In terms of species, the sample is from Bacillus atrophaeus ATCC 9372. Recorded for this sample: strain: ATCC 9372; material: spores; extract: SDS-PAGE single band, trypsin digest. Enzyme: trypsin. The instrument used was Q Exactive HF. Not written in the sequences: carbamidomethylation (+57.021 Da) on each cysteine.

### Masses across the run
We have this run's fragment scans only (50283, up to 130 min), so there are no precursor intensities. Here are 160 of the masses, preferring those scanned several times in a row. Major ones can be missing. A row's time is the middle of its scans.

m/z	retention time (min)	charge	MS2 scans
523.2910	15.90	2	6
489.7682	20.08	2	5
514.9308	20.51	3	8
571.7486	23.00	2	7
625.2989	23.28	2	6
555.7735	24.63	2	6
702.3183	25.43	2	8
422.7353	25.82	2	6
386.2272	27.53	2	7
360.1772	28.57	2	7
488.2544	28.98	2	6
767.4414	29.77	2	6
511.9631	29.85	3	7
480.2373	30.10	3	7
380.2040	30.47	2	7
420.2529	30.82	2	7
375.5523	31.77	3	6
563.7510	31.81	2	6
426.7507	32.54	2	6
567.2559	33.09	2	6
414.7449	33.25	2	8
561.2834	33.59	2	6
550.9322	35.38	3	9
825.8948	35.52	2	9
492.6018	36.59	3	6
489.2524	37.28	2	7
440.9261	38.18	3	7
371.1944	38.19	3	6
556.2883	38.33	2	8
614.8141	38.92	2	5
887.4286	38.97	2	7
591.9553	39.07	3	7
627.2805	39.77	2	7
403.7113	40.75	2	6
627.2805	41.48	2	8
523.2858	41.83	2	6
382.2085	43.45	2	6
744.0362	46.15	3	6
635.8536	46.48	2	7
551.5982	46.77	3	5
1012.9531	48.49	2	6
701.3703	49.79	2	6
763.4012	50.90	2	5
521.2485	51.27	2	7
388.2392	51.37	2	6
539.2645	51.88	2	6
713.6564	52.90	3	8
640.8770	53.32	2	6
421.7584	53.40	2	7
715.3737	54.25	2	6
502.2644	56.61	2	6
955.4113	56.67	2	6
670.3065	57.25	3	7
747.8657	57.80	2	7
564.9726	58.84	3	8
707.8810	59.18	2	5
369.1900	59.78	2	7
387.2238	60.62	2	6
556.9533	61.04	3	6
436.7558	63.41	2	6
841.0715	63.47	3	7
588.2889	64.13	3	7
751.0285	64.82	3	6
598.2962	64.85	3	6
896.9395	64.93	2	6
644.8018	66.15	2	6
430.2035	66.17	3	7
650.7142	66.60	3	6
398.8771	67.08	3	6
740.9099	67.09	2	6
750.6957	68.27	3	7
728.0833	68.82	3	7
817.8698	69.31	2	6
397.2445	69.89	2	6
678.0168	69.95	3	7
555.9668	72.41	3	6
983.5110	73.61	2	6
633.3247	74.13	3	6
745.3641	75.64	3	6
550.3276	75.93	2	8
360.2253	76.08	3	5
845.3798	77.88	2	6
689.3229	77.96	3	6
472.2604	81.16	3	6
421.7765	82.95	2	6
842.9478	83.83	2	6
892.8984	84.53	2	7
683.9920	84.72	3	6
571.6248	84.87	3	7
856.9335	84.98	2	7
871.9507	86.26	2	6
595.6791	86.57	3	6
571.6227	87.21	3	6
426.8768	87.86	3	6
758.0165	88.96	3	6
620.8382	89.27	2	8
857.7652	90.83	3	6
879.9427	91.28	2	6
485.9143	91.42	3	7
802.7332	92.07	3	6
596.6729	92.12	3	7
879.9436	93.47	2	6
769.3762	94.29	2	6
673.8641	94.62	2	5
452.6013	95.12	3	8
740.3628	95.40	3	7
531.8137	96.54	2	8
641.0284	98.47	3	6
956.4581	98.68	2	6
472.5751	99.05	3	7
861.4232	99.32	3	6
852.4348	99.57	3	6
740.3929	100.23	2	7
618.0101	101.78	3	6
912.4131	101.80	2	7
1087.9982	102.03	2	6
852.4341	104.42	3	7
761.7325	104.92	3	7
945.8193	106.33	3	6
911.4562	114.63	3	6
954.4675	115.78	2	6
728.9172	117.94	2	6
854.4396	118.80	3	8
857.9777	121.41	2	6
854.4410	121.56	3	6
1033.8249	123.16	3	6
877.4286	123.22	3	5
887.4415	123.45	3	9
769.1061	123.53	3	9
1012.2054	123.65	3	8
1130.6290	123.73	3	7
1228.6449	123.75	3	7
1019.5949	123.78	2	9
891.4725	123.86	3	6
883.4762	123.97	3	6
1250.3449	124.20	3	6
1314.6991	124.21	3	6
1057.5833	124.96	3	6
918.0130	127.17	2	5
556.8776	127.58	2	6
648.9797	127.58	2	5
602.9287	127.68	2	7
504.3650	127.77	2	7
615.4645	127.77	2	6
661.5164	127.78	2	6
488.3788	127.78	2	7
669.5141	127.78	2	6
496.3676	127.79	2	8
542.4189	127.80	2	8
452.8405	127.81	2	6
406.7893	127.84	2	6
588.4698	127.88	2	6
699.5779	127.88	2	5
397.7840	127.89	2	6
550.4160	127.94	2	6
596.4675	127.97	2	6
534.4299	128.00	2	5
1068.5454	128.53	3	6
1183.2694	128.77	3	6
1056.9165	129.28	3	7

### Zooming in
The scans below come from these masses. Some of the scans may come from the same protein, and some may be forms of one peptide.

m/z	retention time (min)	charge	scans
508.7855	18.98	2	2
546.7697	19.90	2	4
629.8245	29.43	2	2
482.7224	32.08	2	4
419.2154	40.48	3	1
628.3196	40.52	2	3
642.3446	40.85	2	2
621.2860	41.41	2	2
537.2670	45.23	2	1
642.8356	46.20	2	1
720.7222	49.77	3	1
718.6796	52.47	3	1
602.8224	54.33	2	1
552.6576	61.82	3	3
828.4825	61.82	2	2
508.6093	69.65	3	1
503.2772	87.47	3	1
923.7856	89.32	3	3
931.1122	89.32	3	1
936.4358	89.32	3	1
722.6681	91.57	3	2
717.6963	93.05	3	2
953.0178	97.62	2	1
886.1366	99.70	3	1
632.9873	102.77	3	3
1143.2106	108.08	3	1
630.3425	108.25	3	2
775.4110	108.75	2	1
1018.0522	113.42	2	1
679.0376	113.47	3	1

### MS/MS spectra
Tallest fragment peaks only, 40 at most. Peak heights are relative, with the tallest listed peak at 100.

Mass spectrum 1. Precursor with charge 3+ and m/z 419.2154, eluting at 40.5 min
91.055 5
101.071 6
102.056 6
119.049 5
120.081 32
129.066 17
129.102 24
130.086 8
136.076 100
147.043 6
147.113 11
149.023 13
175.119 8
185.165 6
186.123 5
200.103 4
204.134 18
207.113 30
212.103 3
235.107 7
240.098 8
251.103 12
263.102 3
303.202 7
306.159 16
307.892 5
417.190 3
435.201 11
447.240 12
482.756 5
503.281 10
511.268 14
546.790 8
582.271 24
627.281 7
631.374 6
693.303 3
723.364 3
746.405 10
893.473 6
Marked peaks:
101.071 → internal AG-CO
102.056 → imm E
120.081 → imm F
129.066 → internal AG
129.102 → y1-H2O
130.086 → y1-NH3
136.076 → imm Y
147.113 → y1
186.123 → y2-H2O
200.103 → internal AGA
204.134 → y2
207.113 → a2
235.107 → b2
263.102 → internal FD
303.202 → y3
447.240 → y8^2
482.756 → y9^2
503.281 → y5
511.268 → y10^2
546.790 → y11^2
631.374 → y6
746.405 → y7
893.473 → y8
Potential peptides:
1. YAGAFDKAEVGK, very high, 99%

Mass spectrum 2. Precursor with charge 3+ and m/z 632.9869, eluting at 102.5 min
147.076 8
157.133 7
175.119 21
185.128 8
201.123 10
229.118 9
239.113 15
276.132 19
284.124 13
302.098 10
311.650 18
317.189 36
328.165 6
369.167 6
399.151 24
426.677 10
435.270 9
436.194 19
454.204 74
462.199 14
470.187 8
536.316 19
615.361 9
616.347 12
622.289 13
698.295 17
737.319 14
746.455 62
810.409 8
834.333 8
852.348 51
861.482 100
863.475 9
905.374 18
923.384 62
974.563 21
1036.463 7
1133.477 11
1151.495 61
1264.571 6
Marked peaks:
157.133 → internal AL-CO
175.119 → y1
185.128 → internal AL
201.123 → internal LD-CO
229.118 → internal LD
239.113 → b2
276.132 → b5^2
284.124 → internal PAD
302.098 → internal ADD
311.650 → b6^2
317.189 → y5^2
369.167 → b7^2
399.151 → internal PADD
426.677 → b8^2
435.270 → y3
436.194 → b4-H2O
454.204 → b4
462.199 → b9^2
470.187 → internal PADDA
536.316 → y4
615.361 → y5-H2O
616.347 → y5-NH3
622.289 → b6
737.319 → b7
746.455 → y6
834.333 → b8-H2O
852.348 → b8
861.482 → y7
905.374 → b9-H2O
923.384 → b9
974.563 → y8
1036.463 → b10
1133.477 → b11-H2O
1151.495 → b11
1264.571 → b12
Potential peptides:
1. HTSQPADDALDIPTFLR, very high, 99%

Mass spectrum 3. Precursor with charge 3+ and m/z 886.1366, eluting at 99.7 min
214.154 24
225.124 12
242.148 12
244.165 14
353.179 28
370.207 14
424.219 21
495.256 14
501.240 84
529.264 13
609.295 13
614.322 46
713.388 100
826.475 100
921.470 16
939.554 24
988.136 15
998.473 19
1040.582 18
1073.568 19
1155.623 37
Marked peaks:
214.154 → a2
225.124 → b2-NH3
242.148 → b2
353.179 → b3-NH3
370.207 → b3
424.219 → b4-NH3
495.256 → b5-NH3
501.240 → y4
609.295 → b7-NH3
614.322 → y5
713.388 → y6
826.475 → y7
939.554 → y8
1155.623 → y10
Potential peptides:
1. QLQAAGGITSM[+15.9949]KEAVDTLIVIPNDR, high, 90%

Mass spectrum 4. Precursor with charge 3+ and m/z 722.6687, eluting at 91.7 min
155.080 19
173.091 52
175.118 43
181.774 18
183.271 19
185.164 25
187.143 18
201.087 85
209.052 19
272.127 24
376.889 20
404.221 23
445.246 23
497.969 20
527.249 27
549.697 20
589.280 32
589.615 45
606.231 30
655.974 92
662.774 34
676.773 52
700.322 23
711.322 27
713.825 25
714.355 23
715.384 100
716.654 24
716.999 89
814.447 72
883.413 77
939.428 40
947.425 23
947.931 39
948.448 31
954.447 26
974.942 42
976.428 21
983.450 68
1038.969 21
Marked peaks: no ion series assigned
Potential peptides: unknown

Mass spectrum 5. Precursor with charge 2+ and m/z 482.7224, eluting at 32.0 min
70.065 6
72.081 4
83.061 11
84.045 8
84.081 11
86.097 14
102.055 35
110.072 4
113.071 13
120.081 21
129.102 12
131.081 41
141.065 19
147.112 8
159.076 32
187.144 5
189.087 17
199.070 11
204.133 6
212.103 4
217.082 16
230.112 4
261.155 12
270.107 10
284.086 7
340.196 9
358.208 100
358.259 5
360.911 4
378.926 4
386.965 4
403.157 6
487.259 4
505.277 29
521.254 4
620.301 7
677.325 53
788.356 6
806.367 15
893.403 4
Marked peaks:
70.065 → imm P
84.045 → imm E-H2O
84.081 → imm K-NH3
102.055 → imm E
120.081 → imm F
129.102 → y1-H2O
131.081 → a2
141.065 → b2-H2O
147.112 → y1
159.076 → b2
189.087 → internal SE-CO
199.070 → internal SE-H2O
204.133 → y2
212.103 → internal PGG
217.082 → internal SE
261.155 → y3
270.107 → b3-H2O
340.196 → y4-H2O
358.208 → y4
505.277 → y5
620.301 → y6
677.325 → y7
788.356 → y8-H2O
806.367 → y8
893.403 → y9
Potential peptides:
1. ASEGDFPGGK, very high, 99%

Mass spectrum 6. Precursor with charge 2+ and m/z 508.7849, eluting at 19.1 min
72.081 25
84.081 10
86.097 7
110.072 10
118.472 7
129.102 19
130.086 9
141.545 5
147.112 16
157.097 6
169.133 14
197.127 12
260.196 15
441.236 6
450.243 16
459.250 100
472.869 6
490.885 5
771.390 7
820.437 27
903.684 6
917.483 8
Marked peaks:
72.081 → imm V
84.081 → imm K-NH3
86.097 → imm L/I
129.102 → y1-H2O
130.086 → y1-NH3
147.112 → y1
169.133 → a2
197.127 → b2
260.196 → y2
450.243 → y8-H2O^2
459.250 → y8^2
820.437 → y7
917.483 → y8
Potential peptides:
1. VPSTDKELK, very high, 99%

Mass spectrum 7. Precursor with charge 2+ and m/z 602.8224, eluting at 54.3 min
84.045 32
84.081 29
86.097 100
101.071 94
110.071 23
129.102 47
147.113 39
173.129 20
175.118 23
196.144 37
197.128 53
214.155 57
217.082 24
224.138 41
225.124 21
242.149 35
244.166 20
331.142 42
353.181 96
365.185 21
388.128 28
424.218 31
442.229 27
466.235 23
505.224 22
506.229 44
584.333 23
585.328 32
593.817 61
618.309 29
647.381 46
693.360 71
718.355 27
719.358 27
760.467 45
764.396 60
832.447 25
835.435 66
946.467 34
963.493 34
Marked peaks:
84.045 → imm Q-NH3
84.081 → imm K-NH3
86.097 → imm L/I
101.071 → a1
129.102 → y1-H2O
147.113 → y1
214.155 → a2
224.138 → b2-H2O
225.124 → b2-NH3
242.149 → b2
353.181 → b3-NH3
365.185 → y3
424.218 → b4-NH3
466.235 → y4
593.817 → parent-H2O^2
693.360 → y7
764.396 → y8
835.435 → y9
946.467 → y10-NH3
963.493 → y10
Potential peptides:
1. QLQAAGGITSMK, very high, 99%

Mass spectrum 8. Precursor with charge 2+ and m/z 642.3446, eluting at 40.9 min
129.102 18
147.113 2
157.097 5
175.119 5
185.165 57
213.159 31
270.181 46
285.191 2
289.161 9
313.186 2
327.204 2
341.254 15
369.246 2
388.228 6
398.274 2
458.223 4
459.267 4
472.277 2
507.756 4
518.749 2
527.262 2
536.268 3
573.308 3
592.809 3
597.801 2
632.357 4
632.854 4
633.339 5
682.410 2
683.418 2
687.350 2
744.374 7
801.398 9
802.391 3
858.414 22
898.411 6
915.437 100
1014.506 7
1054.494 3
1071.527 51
Marked peaks:
129.102 → internal GV-CO
157.097 → internal GV
175.119 → y1
185.165 → a2
213.159 → b2
270.181 → b3
289.161 → y2
327.204 → internal IGVG
341.254 → a4
369.246 → b4
388.228 → y3
458.223 → y10^2
459.267 → y4
507.756 → y11^2
536.268 → y12^2
573.308 → y5
592.809 → y13^2
633.339 → parent-H2O^2
687.350 → y6
744.374 → y7
801.398 → y8
858.414 → y9
898.411 → y10-NH3
915.437 → y10
1014.506 → y11
1054.494 → y12-NH3
1071.527 → y12
Potential peptides:
1. VIGVGGGGNNAVNR, very high, 99%

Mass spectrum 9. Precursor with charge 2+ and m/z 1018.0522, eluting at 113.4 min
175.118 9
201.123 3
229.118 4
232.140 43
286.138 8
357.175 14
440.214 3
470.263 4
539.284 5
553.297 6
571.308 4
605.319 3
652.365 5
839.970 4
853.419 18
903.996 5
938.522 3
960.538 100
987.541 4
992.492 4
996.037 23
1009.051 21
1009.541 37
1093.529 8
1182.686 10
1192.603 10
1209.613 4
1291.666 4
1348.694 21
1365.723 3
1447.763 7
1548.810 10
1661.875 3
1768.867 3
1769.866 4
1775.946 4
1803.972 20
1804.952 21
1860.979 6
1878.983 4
Marked peaks:
175.118 → y1
201.123 → a2
229.118 → b2
232.140 → y2
286.138 → b3
357.175 → b4
470.263 → b5
553.297 → b6-H2O
571.308 → b6
605.319 → y10^2
652.365 → b7-H2O
839.970 → y15^2
853.419 → y7
903.996 → y17^2
960.538 → y18^2
992.492 → y8-NH3
1009.051 → parent-H2O^2
1093.529 → y9-NH3
1182.686 → b12
1192.603 → y10-NH3
1291.666 → y11-NH3
1348.694 → y12-NH3
1365.723 → y12
1447.763 → y13-NH3
1548.810 → y14-NH3
1661.875 → y15-NH3
1803.972 → b17
1860.979 → b18
Potential peptides:
1. DLGALTVGVVTRPFTFEGR, very high, 99%

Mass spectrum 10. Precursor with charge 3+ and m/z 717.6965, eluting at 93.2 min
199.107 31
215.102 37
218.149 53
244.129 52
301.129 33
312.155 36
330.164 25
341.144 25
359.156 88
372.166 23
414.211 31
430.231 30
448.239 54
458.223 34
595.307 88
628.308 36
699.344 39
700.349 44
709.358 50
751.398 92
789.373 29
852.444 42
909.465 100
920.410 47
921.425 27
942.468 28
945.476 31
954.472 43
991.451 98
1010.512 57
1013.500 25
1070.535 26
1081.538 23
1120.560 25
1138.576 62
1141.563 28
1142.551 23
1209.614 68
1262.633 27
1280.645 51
Marked peaks:
215.102 → internal VD
218.149 → y2
244.129 → b3
301.129 → internal YH
330.164 → y3-NH3
341.144 → b4-H2O
359.156 → b4
372.166 → internal YHA
414.211 → internal IYH
430.231 → y4-H2O
448.239 → y4
458.223 → b5
595.307 → y5
700.349 → y15-H2O^2
709.358 → y15^2
751.398 → y7
852.444 → y8
909.465 → y9
942.468 → b9
945.476 → y19-H2O^2
954.472 → y19^2
1010.512 → y10
1013.500 → b10
1120.560 → y12-H2O
1138.576 → y12
1141.563 → b12
1209.614 → y13
1262.633 → y14-H2O
1280.645 → y14
Potential peptides:
1. SGVDVIYHAAGATGTGVFTEAK, very high, 99%

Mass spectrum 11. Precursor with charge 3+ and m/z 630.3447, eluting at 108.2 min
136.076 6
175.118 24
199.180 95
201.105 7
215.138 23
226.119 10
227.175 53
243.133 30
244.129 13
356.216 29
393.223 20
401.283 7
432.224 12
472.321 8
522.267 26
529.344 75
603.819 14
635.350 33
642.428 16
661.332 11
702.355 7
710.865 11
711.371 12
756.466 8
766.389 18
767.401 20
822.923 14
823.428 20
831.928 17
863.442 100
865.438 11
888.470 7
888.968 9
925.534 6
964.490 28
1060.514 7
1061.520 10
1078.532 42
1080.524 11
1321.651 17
Marked peaks:
175.118 → y1
199.180 → a2
215.138 → internal LE-CO
227.175 → b2
243.133 → internal LE
244.129 → internal DK
356.216 → b3
393.223 → y3
432.224 → y7^2
522.267 → y4
603.819 → y10^2
635.350 → y5
661.332 → y11^2
702.355 → y12-NH3^2
710.865 → y12^2
711.371 → y12^2 13C
766.389 → y6
767.401 → y13^2
822.923 → y14-H2O^2
823.428 → y14-H2O^2 13C
831.928 → y14^2
863.442 → y7
888.470 → y15^2
888.968 → y15^2 13C
925.534 → b8
964.490 → y8
1060.514 → y9-H2O
1078.532 → y9
1321.651 → y11
Potential peptides:
1. ILEIVDKNTPMLEAFR, very high, 99%

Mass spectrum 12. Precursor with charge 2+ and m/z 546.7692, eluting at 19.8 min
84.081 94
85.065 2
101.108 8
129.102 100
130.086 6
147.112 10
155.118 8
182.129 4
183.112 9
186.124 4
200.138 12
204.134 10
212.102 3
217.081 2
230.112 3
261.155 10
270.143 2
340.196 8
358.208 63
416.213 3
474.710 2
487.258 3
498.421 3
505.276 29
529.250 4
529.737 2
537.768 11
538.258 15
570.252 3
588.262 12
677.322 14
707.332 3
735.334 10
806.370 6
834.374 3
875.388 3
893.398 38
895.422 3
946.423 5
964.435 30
Relative to scan 5, the neutral mass is about 128.09 Da heavier. Shared peaks include scan 5's y1, y2, y3, y4, y5, y7, y8 and y9.
Marked peaks:
84.081 → imm K-NH3
101.108 → a1
129.102 → y1-H2O
130.086 → y1-NH3
147.112 → y1
182.129 → b2-H2O
183.112 → b2-NH3
186.124 → y2-H2O
200.138 → b2
204.134 → y2
212.102 → internal PGG
217.081 → internal SE
261.155 → y3
270.143 → b3-NH3
340.196 → y4-H2O
358.208 → y4
416.213 → b4
505.276 → y5
537.768 → parent-H2O^2
538.258 → parent-NH3^2
570.252 → b6-H2O
588.262 → b6
677.322 → y7
707.332 → a7
735.334 → b7
806.370 → y8
875.388 → y9-H2O
893.398 → y9
946.423 → b10
964.435 → y10
Potential peptides:
1. KASEGDFPGGK, very high, 99%

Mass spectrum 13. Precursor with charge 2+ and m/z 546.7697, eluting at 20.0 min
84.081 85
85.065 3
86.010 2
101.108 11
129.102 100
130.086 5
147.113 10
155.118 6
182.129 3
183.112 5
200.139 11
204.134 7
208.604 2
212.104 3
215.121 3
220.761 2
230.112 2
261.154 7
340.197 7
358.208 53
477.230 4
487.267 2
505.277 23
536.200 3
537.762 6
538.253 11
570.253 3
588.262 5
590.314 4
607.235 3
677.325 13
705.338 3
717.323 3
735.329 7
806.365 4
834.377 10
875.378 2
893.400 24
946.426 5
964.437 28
The same precursor as scan 12 and at about the same time. Recurring here: scan 12's y2, y3, y4, y5, y7, y8, y9 and y10.
Marked peaks:
84.081 → imm K-NH3
101.108 → a1
129.102 → y1-H2O
130.086 → y1-NH3
147.113 → y1
182.129 → b2-H2O
183.112 → b2-NH3
200.139 → b2
204.134 → y2
212.104 → internal PGG
261.154 → y3
340.197 → y4-H2O
358.208 → y4
505.277 → y5
537.762 → parent-H2O^2
538.253 → parent-NH3^2
570.253 → b6-H2O
588.262 → b6
677.325 → y7
717.323 → b7-H2O
735.329 → b7
806.365 → y8
893.400 → y9
946.426 → b10
964.437 → y10
Potential peptides:
1. KASEGDFPGGK, very high, 99%

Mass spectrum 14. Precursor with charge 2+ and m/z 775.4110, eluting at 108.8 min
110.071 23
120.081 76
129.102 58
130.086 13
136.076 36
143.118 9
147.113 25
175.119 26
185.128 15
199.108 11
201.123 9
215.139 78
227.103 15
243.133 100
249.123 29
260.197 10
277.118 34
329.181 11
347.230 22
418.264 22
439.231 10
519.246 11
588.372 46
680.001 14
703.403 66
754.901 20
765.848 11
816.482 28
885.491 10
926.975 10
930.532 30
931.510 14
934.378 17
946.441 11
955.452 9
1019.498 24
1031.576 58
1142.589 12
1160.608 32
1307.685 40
Marked peaks:
120.081 → imm F
129.102 → y1-H2O
130.086 → y1-NH3
147.113 → y1
185.128 → internal LA
201.123 → internal SI
215.139 → a2
243.133 → b2
249.123 → internal EF-CO
260.197 → y2
277.118 → internal EF
329.181 → internal TNI
347.230 → y3
418.264 → y4
519.246 → b4
588.372 → y6
703.403 → y7
816.482 → y8
930.532 → y9
1031.576 → y10
1160.608 → y11
1307.685 → y12
Potential peptides:
1. LEFETNIDGLASIK, very high, 99%

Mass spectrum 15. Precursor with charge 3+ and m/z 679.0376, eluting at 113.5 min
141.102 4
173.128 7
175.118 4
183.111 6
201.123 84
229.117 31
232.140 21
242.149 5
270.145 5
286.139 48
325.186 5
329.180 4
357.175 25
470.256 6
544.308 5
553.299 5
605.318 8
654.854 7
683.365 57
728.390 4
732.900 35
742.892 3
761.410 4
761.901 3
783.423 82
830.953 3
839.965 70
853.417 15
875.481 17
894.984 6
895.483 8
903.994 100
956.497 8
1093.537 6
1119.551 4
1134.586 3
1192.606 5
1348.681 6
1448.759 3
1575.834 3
The same neutral mass as scan 9, in a different charge state and at about the same time. Shared peaks include that scan's b4, b5, y1, y2, y7, y10^2, y15^2 and y17^2.
Marked peaks:
175.118 → y1
201.123 → a2
229.117 → b2
232.140 → y2
242.149 → internal LGA
286.139 → b3
329.180 → a4
357.175 → b4
470.256 → b5
553.299 → b6-H2O
605.318 → y10^2
654.854 → y11^2
683.365 → y12^2
732.900 → y13^2
783.423 → y14^2
830.953 → y15-H2O^2
839.965 → y15^2
853.417 → y7
875.481 → y16^2
894.984 → y17-H2O^2
895.483 → y17-NH3^2
903.994 → y17^2
1093.537 → y9-NH3
1192.606 → y10-NH3
Potential peptides:
1. DLGALTVGVVTRPFTFEGR, very high, 99%

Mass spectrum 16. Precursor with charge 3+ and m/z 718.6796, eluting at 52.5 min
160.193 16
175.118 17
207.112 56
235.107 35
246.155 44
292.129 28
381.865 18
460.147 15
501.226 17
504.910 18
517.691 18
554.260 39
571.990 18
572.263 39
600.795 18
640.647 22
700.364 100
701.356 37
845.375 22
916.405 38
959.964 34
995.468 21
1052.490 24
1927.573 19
Marked peaks:
207.112 → a2
235.107 → b2
292.129 → b3
600.795 → y11^2
845.375 → y7
916.405 → y8
959.964 → y18^2
995.468 → y19^2
1052.490 → b10
Potential peptides:
1. YAGAFDKAEVGKATAESM[+15.9949]YK selected as M+1, high, 90%

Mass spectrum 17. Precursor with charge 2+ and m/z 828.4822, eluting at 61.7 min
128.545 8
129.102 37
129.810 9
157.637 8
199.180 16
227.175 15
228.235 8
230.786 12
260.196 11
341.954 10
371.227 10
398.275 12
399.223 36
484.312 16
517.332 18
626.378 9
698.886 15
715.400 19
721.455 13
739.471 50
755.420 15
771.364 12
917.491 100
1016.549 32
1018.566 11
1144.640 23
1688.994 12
Marked peaks:
129.102 → y1-H2O
199.180 → a2
227.175 → b2
260.196 → y2
371.227 → y3-H2O
398.275 → internal GLKV
399.223 → b4
517.332 → y4
698.886 → b13^2
715.400 → y13^2
721.455 → b7-H2O
739.471 → b7
755.420 → b14^2
917.491 → y8
1016.549 → y9
1144.640 → y10
Potential peptides:
1. IIDGLKVPSTDKELK, very high, 99%

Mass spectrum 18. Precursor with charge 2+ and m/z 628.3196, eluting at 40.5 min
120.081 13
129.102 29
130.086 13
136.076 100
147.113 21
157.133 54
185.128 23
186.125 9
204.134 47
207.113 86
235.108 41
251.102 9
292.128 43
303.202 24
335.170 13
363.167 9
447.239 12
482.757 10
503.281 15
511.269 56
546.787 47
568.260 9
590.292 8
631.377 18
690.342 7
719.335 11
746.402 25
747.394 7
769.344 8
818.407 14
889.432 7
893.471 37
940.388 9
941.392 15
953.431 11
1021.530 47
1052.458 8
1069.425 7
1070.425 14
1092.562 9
The same neutral mass as scan 1, in a different charge state and at about the same time. The peaks in common include that scan's y5, y6, y7, y8, y8^2, y9^2, y10^2 and y11^2.
Marked peaks:
120.081 → imm F
129.102 → y1-H2O
130.086 → y1-NH3
136.076 → imm Y
147.113 → y1
186.125 → y2-H2O
204.134 → y2
207.113 → a2
235.108 → b2
292.128 → b3
303.202 → y3
335.170 → a4
363.167 → b4
447.239 → y8^2
482.757 → y9^2
503.281 → y5
511.269 → y10^2
546.787 → y11^2
631.377 → y6
746.402 → y7
893.471 → y8
953.431 → b9
1021.530 → y10
1092.562 → y11
Potential peptides:
1. YAGAFDKAEVGK, very high, 99%

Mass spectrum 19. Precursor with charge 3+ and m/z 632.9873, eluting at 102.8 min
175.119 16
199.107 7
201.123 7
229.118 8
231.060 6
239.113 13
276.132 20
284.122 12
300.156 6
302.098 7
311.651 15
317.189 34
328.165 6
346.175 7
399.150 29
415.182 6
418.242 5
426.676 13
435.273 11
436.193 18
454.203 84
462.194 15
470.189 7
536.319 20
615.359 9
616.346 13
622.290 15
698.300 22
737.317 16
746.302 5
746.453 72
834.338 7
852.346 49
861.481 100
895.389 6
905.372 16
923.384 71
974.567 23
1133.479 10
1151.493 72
Same precursor as scan 2 and at about the same time. The peaks in common include scan 2's b11, y1, y3, y4, y5^2, y6, y7 and y8.
Marked peaks:
175.119 → y1
199.107 → internal PT
201.123 → internal LD-CO
229.118 → internal LD
231.060 → internal DD
239.113 → b2
276.132 → b5^2
284.122 → internal PAD
300.156 → internal DAL
302.098 → internal ADD
311.651 → b6^2
317.189 → y5^2
328.165 → internal PTF-H2O
346.175 → internal PTF
399.150 → internal PADD
415.182 → internal DDAL
418.242 → y3-NH3
426.676 → b8^2
435.273 → y3
436.193 → b4-H2O
454.203 → b4
462.194 → b9^2
470.189 → internal PADDA
536.319 → y4
615.359 → y5-H2O
616.346 → y5-NH3
622.290 → b6
737.317 → b7
746.453 → y6
834.338 → b8-H2O
852.346 → b8
861.481 → y7
895.389 → a9
905.372 → b9-H2O
923.384 → b9
974.567 → y8
1133.479 → b11-H2O
1151.493 → b11
Potential peptides:
1. HTSQPADDALDIPTFLR, very high, 99%

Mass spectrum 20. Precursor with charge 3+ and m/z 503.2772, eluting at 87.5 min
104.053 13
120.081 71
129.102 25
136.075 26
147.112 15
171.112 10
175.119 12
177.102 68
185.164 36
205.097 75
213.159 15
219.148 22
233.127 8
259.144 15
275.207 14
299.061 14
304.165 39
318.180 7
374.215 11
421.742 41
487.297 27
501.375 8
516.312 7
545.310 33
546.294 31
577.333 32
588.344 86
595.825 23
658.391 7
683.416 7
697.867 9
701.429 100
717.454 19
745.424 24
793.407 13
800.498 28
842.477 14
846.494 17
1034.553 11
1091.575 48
Marked peaks:
104.053 → imm M
120.081 → imm F
129.102 → y1-H2O
147.112 → y1
171.112 → b2
275.207 → y2
318.180 → b3
501.375 → y4
546.294 → y10^2
595.825 → y11^2
697.867 → y13^2
717.454 → y6
846.494 → y7
1034.553 → y9
1091.575 → y10
Potential peptides:
1. IGFVGGMESELIKK, very high, 99%
Further peaks fit a co-eluting peptide: GFVLTLQAR (2+, m/z 502.80): y1 175.119, b2 205.097, b3 304.165, y3 374.215, y4 487.297, y5 588.344, y6 701.429, y7 800.498

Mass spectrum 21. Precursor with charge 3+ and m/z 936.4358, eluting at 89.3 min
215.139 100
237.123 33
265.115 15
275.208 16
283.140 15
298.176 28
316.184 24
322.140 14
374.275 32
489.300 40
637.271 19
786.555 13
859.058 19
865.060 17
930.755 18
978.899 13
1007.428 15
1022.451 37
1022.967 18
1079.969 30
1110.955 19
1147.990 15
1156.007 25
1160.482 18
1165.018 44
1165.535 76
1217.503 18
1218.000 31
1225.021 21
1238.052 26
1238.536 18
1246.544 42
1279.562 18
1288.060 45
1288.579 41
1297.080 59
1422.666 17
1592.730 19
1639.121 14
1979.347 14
Marked peaks:
215.139 → b2
237.123 → internal TY-CO
265.115 → internal TY
275.208 → y2
298.176 → b3-H2O
316.184 → b3
322.140 → internal TYG
374.275 → y3
489.300 → y4
930.755 → parent-NH3^3
1022.451 → y19^2
1079.969 → y20^2
1156.007 → y22-H2O^2
1165.018 → y22^2
1238.052 → y23-NH3^2
1246.544 → y23^2
1288.060 → y24-H2O^2
1288.579 → y24-NH3^2
1297.080 → y24^2
1422.666 → y13
Potential peptides:
1. TITYGLDQDAVGISSSDQNLSDDVKK + a calcium ion in place of two protons (+37.947 Da) (site open), low, 40%

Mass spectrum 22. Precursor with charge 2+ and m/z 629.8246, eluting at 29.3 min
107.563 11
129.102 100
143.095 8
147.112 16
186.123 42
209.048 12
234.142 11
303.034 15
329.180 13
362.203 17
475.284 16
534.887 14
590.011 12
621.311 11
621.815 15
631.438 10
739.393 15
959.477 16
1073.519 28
Marked peaks:
129.102 → y1-H2O
147.112 → y1
186.123 → b2
234.142 → y2
329.180 → internal LQS
362.203 → y3
475.284 → y4
621.311 → parent-NH3^2
621.815 → parent-NH3^2 13C
739.393 → y6
959.477 → y8
1073.519 → y9
Potential peptides:
1. GKNGYTYLQSK, very high, 99%

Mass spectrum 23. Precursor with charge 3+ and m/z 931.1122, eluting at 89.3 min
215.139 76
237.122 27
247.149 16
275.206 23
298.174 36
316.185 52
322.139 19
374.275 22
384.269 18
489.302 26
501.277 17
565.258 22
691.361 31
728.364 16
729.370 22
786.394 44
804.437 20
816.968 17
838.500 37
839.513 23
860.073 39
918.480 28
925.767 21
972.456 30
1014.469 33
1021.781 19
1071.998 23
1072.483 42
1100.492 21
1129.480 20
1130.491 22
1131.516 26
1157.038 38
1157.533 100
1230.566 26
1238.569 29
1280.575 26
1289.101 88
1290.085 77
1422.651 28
Marked peaks:
215.139 → b2
275.206 → y2
298.174 → b3-H2O
316.185 → b3
322.139 → internal TYG
374.275 → y3
489.302 → y4
691.361 → y6
804.437 → y7
918.480 → y8
1014.469 → y19^2
1071.998 → y20^2
1072.483 → a10
1100.492 → b10
1157.038 → y22^2
1157.533 → y22^2 13C
1238.569 → y23^2
1280.575 → y24-NH3^2
1289.101 → y24^2
1422.651 → y13
Potential peptides:
1. TITYGLDQDAVGISSSDQNLSDDVKK with a sodium ion in place of a proton (+21.982 Da); the site is not settled, high, 90%

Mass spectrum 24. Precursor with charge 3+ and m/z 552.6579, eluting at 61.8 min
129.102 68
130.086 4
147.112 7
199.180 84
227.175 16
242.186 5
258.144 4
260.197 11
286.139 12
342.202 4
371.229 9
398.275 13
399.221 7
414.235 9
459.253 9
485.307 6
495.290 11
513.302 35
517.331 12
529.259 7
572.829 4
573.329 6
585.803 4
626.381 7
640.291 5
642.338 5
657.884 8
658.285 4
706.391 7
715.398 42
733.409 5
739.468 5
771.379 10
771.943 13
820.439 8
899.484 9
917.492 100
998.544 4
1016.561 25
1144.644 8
Same neutral mass as scan 17, at another charge and at about the same time. Shared peaks include scan 17's b4, b7, y2, y4, y8, y9, y10 and y13^2.
Marked peaks:
129.102 → y1-H2O
130.086 → y1-NH3
147.112 → y1
199.180 → a2
227.175 → b2
242.186 → y2-H2O
258.144 → internal KE
260.197 → y2
286.139 → internal IDG
342.202 → b3
371.229 → y3-H2O
398.275 → internal GLKV
399.221 → b4
414.235 → internal DGLK
459.253 → y8^2
517.331 → y4
529.259 → internal PSTDK
572.829 → y10^2
573.329 → y10^2 13C
657.884 → y12^2
706.391 → y13-H2O^2
715.398 → y13^2
733.409 → y6
739.468 → b7
771.943 → y14^2
820.439 → y7
899.484 → y8-H2O
917.492 → y8
998.544 → y9-H2O
1016.561 → y9
1144.644 → y10
Potential peptides:
1. IIDGLKVPSTDKELK, very high, 99%

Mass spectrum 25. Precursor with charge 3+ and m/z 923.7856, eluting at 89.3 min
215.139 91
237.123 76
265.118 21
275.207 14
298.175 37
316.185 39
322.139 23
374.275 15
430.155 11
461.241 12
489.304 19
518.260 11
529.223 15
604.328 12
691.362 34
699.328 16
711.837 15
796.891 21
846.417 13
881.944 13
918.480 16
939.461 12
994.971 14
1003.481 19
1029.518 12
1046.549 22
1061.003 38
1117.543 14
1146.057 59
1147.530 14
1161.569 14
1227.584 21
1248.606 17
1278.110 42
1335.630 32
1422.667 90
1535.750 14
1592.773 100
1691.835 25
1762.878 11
Compared with scan 23, the neutral mass is about 21.98 Da lighter. Recurring here: scan 23's b2, b3, y2, y3, y4, y6, y8 and y13. Shifted by that mass, divided by the ion's charge: scan 23's y19^2 to 1003.481, y20^2 to 1061.003, y22^2 to 1146.057, y23^2 to 1227.584, y24^2 to 1278.110.
Marked peaks:
215.139 → b2
237.123 → internal TY-CO
265.118 → internal TY
275.207 → y2
298.175 → b3-H2O
316.185 → b3
322.139 → internal TYG
374.275 → y3
430.155 → internal DQDA
461.241 → b4-H2O
489.304 → y4
518.260 → b5-H2O
604.328 → y5
691.362 → y6
711.837 → y13^2
796.891 → y15^2
846.417 → y16^2
881.944 → y17^2
918.480 → y8
939.461 → y18^2
994.971 → y19-NH3^2
1003.481 → y19^2
1029.518 → y9-NH3
1046.549 → y9
1061.003 → y20^2
1117.543 → y21^2
1146.057 → y22^2
1161.569 → y10
1227.584 → y23^2
1248.606 → y11
1278.110 → y24^2
1335.630 → y12
1422.667 → y13
1535.750 → y14
1592.773 → y15
1691.835 → y16
1762.878 → y17
Potential peptides:
1. TITYGLDQDAVGISSSDQNLSDDVKK, very high, 99%

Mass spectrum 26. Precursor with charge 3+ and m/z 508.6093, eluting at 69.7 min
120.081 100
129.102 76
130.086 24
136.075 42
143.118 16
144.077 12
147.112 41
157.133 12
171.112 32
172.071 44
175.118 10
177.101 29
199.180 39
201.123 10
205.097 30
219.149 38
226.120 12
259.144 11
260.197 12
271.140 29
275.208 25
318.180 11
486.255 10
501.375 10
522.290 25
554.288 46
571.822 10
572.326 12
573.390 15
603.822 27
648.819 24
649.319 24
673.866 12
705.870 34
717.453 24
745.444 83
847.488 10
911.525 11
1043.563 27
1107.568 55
Against scan 20, this peptide measures about 16.00 Da heavier. Shared peaks include that scan's b2, b3, y1, y2, y4 and y6. Moved by the same mass, divided by the ion's charge: scan 20's y10 to 1107.568, y10^2 to 554.288, y11^2 to 603.822, y13^2 to 705.870.
Marked peaks:
120.081 → imm F
129.102 → y1-H2O
130.086 → y1-NH3
143.118 → a2
147.112 → y1
171.112 → b2
275.208 → y2
318.180 → b3
501.375 → y4
522.290 → y10-CH4SO^2
554.288 → y10^2
571.822 → y11-CH4SO^2
572.326 → y11-CH4SO^2 13C
603.822 → y11^2
673.866 → y13-CH4SO^2
705.870 → y13^2
717.453 → y6
1107.568 → y10
Potential peptides:
1. IGFVGGM[+15.9949]ESELIKK, very high, 99%

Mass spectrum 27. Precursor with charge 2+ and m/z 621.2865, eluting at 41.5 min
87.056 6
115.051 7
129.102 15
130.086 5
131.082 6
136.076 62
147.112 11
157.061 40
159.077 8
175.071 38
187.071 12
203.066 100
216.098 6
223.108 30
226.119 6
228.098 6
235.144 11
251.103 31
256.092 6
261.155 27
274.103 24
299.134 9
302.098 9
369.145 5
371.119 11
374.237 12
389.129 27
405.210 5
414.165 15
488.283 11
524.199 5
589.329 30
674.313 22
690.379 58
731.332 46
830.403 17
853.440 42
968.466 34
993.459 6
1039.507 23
Marked peaks:
87.056 → imm N
129.102 → y1-H2O
130.086 → y1-NH3
136.076 → imm Y
147.112 → y1
159.077 → internal DA-CO
175.071 → a2
187.071 → internal DA
203.066 → b2
216.098 → internal TN
256.092 → b3-H2O
261.155 → y2
274.103 → b3
302.098 → internal DAD
371.119 → b4-H2O
374.237 → y3
389.129 → b4
488.283 → y4
589.329 → y5
690.379 → y6
853.440 → y7
968.466 → y8
1039.507 → y9
Potential peptides:
1. SDADYTTNLNK, very high, 99%
Further peaks fit a co-eluting peptide: SYYVGPGDNGSK (2+, m/z 622.28): b2 251.103, y4 405.210, b3 414.165, y7 674.313, y8 731.332, y9 830.403, y10 993.459

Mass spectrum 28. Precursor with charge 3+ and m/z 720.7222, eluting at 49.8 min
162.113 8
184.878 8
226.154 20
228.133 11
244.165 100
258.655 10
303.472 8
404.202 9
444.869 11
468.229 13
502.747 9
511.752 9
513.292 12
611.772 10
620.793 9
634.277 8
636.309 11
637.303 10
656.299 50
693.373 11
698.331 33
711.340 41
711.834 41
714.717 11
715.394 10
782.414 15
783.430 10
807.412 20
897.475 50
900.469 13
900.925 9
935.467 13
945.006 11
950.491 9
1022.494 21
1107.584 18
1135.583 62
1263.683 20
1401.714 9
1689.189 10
Marked peaks:
226.154 → y2-H2O
228.133 → internal LN
244.165 → y2
404.202 → b7^2
468.229 → b8^2
502.747 → b9-H2O^2
511.752 → b9^2
513.292 → y9^2
693.373 → b6
714.717 → parent-H2O^3
782.414 → y7-H2O
807.412 → b7
897.475 → y8
900.469 → b16-H2O^2
935.467 → b8
950.491 → b17-NH3^2
1022.494 → b9
1107.584 → a10
1135.583 → b10
1263.683 → b11
Potential peptides:
1. [-17.0265]-QQRPSLNQSIKPQNQSVPK, high, 90%

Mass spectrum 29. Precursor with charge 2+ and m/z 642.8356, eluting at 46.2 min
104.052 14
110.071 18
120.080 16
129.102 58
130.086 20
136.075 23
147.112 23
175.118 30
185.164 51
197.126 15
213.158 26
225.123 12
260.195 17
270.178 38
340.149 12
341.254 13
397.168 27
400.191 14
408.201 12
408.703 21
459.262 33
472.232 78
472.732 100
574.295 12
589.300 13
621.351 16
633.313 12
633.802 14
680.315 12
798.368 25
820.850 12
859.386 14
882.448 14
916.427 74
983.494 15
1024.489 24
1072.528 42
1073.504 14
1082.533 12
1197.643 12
Compared with scan 8, the neutral mass is about 0.98 Da heavier. The peaks in common include scan 8's b2, b3, y1 and y4. Moved by the same mass: scan 8's y5 to 574.295, y9 to 859.386, y10 to 916.427, y12 to 1072.528.
Marked peaks:
175.118 → y1
185.164 → a2
213.158 → b2
270.178 → b3
459.262 → y4
574.295 → y5
859.386 → y9
916.427 → y10
1072.528 → y12
Potential peptides:
1. VIGVGGGGNN[+0.9840]AVNR, high, 90%
2. VIGVGGGGNNAVN[+0.9840]R, very low, 10%
The peaks do not settle the modification site.

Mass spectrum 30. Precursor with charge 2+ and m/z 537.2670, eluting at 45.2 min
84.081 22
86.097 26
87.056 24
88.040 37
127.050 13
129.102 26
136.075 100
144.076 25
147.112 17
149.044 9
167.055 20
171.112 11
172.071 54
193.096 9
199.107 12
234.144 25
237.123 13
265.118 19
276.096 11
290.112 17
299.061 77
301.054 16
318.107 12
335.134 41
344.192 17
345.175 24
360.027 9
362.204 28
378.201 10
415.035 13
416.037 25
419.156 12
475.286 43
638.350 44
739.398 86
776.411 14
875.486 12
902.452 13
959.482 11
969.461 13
Against scan 22, this peptide measures about 185.12 Da lighter. Shared peaks include that scan's y1, y2, y3, y4, y6 and y8.
Marked peaks:
84.081 → imm K-NH3
86.097 → imm L/I
87.056 → a1
129.102 → y1-H2O
136.075 → imm Y
144.076 → a2
147.112 → y1
172.071 → b2
234.144 → y2
237.123 → internal YT-CO
265.118 → internal YT
318.107 → b3-NH3
335.134 → b3
344.192 → y3-H2O
345.175 → y3-NH3
362.204 → y3
378.201 → internal TYL
419.156 → b4-NH3
475.286 → y4
638.350 → y5
739.398 → y6
902.452 → y7
959.482 → y8
Potential peptides:
1. NGYTYLQSK, very high, 99%

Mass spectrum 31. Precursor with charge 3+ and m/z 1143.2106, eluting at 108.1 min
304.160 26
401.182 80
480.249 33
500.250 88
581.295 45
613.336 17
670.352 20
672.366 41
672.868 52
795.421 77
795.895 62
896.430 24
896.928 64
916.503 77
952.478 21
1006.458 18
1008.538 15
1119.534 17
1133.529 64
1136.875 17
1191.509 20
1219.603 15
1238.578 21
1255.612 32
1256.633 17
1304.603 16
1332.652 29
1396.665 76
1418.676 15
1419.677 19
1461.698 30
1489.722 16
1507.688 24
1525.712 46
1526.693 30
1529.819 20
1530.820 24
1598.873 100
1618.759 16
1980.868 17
Marked peaks:
401.182 → b3
480.249 → y4
500.250 → b4
581.295 → y5
613.336 → b5
670.352 → b6
795.421 → y7
896.430 → y17-H2O^2
896.928 → y17-NH3^2
1008.538 → y9
1238.578 → y11
1255.612 → b11
1332.652 → y13-CH4SO
1396.665 → y13
1418.676 → b12
1419.677 → b12 13C
1461.698 → y14-CH4SO
1489.722 → b13
1507.688 → y14-H2O
1525.712 → y14
1618.759 → b14
Potential peptides:
1. DVWVIGVDKDQYAEGQVEGTDDNVTLTSM[+15.9949]VK, very high, 99%

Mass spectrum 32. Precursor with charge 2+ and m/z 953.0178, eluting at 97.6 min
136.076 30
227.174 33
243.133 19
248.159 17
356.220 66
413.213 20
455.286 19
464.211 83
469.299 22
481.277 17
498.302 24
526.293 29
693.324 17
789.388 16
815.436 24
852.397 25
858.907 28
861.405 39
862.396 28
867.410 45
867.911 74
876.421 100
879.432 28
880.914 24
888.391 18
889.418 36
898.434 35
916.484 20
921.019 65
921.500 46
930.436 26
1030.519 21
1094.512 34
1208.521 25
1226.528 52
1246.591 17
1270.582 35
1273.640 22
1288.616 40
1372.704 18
Marked peaks:
227.174 → b2
469.299 → b4
815.436 → y7-CH4SO
879.432 → y7
916.484 → y8-CH4SO
1030.519 → y9-CH4SO
1273.640 → y11-CH4SO
1372.704 → y12-CH4SO
Potential peptides:
1. ILEIVDKNTPM[+15.9949]LEAFR, high, 90%

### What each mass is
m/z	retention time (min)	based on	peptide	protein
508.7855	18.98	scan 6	VPSTDKELK	Lipoprotein (A0ABN3ZDF2)
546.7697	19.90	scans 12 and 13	KASEGDFPGGK	Lipoprotein (A0ABN3ZDF2)
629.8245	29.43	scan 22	GKNGYTYLQSK	Lipoprotein (A0ABN3ZDF2)
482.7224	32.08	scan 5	ASEGDFPGGK	Lipoprotein (A0ABN3ZDF2)
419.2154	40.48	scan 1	YAGAFDKAEVGK	Lipoprotein (A0ABN3ZDF2)
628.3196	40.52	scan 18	YAGAFDKAEVGK	Lipoprotein (A0ABN3ZDF2)
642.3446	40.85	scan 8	VIGVGGGGNNAVNR	ftsZ
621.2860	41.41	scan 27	SDADYTTNLNK	Lipoprotein (A0ABN3ZDF2)
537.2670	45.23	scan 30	NGYTYLQSK	Lipoprotein (A0ABN3ZDF2)
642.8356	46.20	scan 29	VIGVGGGGNN[+0.9840]AVNR (site uncertain)	ftsZ
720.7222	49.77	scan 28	[-17.0265]-QQRPSLNQSIKPQNQSVPK	ftsZ
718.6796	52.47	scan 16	YAGAFDKAEVGKATAESM[+15.9949]YK selected as M+1	Lipoprotein (A0ABN3ZDF2)
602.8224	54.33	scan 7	QLQAAGGITSMK	ftsZ
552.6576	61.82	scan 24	IIDGLKVPSTDKELK	Lipoprotein (A0ABN3ZDF2)
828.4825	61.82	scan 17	IIDGLKVPSTDKELK	Lipoprotein (A0ABN3ZDF2)
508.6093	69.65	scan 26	IGFVGGM[+15.9949]ESELIKK	Lipoprotein (A0ABN3ZDF2)
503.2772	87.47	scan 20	IGFVGGMESELIKK	Lipoprotein (A0ABN3ZDF2)
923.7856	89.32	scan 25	TITYGLDQDAVGISSSDQNLSDDVKK	Lipoprotein (A0ABN3ZDF2)
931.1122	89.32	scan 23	TITYGLDQDAVGISSSDQNLSDDVKK with a sodium ion in place of a proton (+21.982 Da); the site is not settled	Lipoprotein (A0ABN3ZDF2)
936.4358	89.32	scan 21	TITYGLDQDAVGISSSDQNLSDDVKK plus a calcium ion in place of two protons (+37.947 Da), site not determined (only a guess)	Lipoprotein (A0ABN3ZDF2), if the peptide is right
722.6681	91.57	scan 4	not assigned	-
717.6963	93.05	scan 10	SGVDVIYHAAGATGTGVFTEAK	Lipoprotein (A0ABN3ZDF2)
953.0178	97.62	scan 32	ILEIVDKNTPM[+15.9949]LEAFR	ftsZ
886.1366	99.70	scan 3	QLQAAGGITSM[+15.9949]KEAVDTLIVIPNDR	ftsZ
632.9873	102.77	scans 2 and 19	HTSQPADDALDIPTFLR	ftsZ
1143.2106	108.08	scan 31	DVWVIGVDKDQYAEGQVEGTDDNVTLTSM[+15.9949]VK	Lipoprotein (A0ABN3ZDF2)
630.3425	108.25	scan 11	ILEIVDKNTPMLEAFR	ftsZ
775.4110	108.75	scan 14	LEFETNIDGLASIK	ftsZ
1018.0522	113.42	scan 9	DLGALTVGVVTRPFTFEGR	ftsZ
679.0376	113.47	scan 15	DLGALTVGVVTRPFTFEGR	ftsZ

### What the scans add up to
- Scans 1, 5, 6, 10, 12, 13, 16, 17, 18, 20, 22, 23, 24, 25, 26, 27, 30 and 31: 13 peptides of Lipoprotein (BATR1942_13620, A0ABN3ZDF2). These scans cover residues 75-96, 167-180, 202-243, 253-283, 295-331 and 340-354 of its 359 residues. Scan 21 may belong here too.
- Scans 2, 3, 7, 8, 9, 11, 14, 15, 19, 28, 29 and 32: 8 peptides of Cell division protein FtsZ (ftsZ, A0ABM5LVY4). These scans cover residues 2-29, 123-141, 144-184, 325-343 and 359-375 of its 381 residues.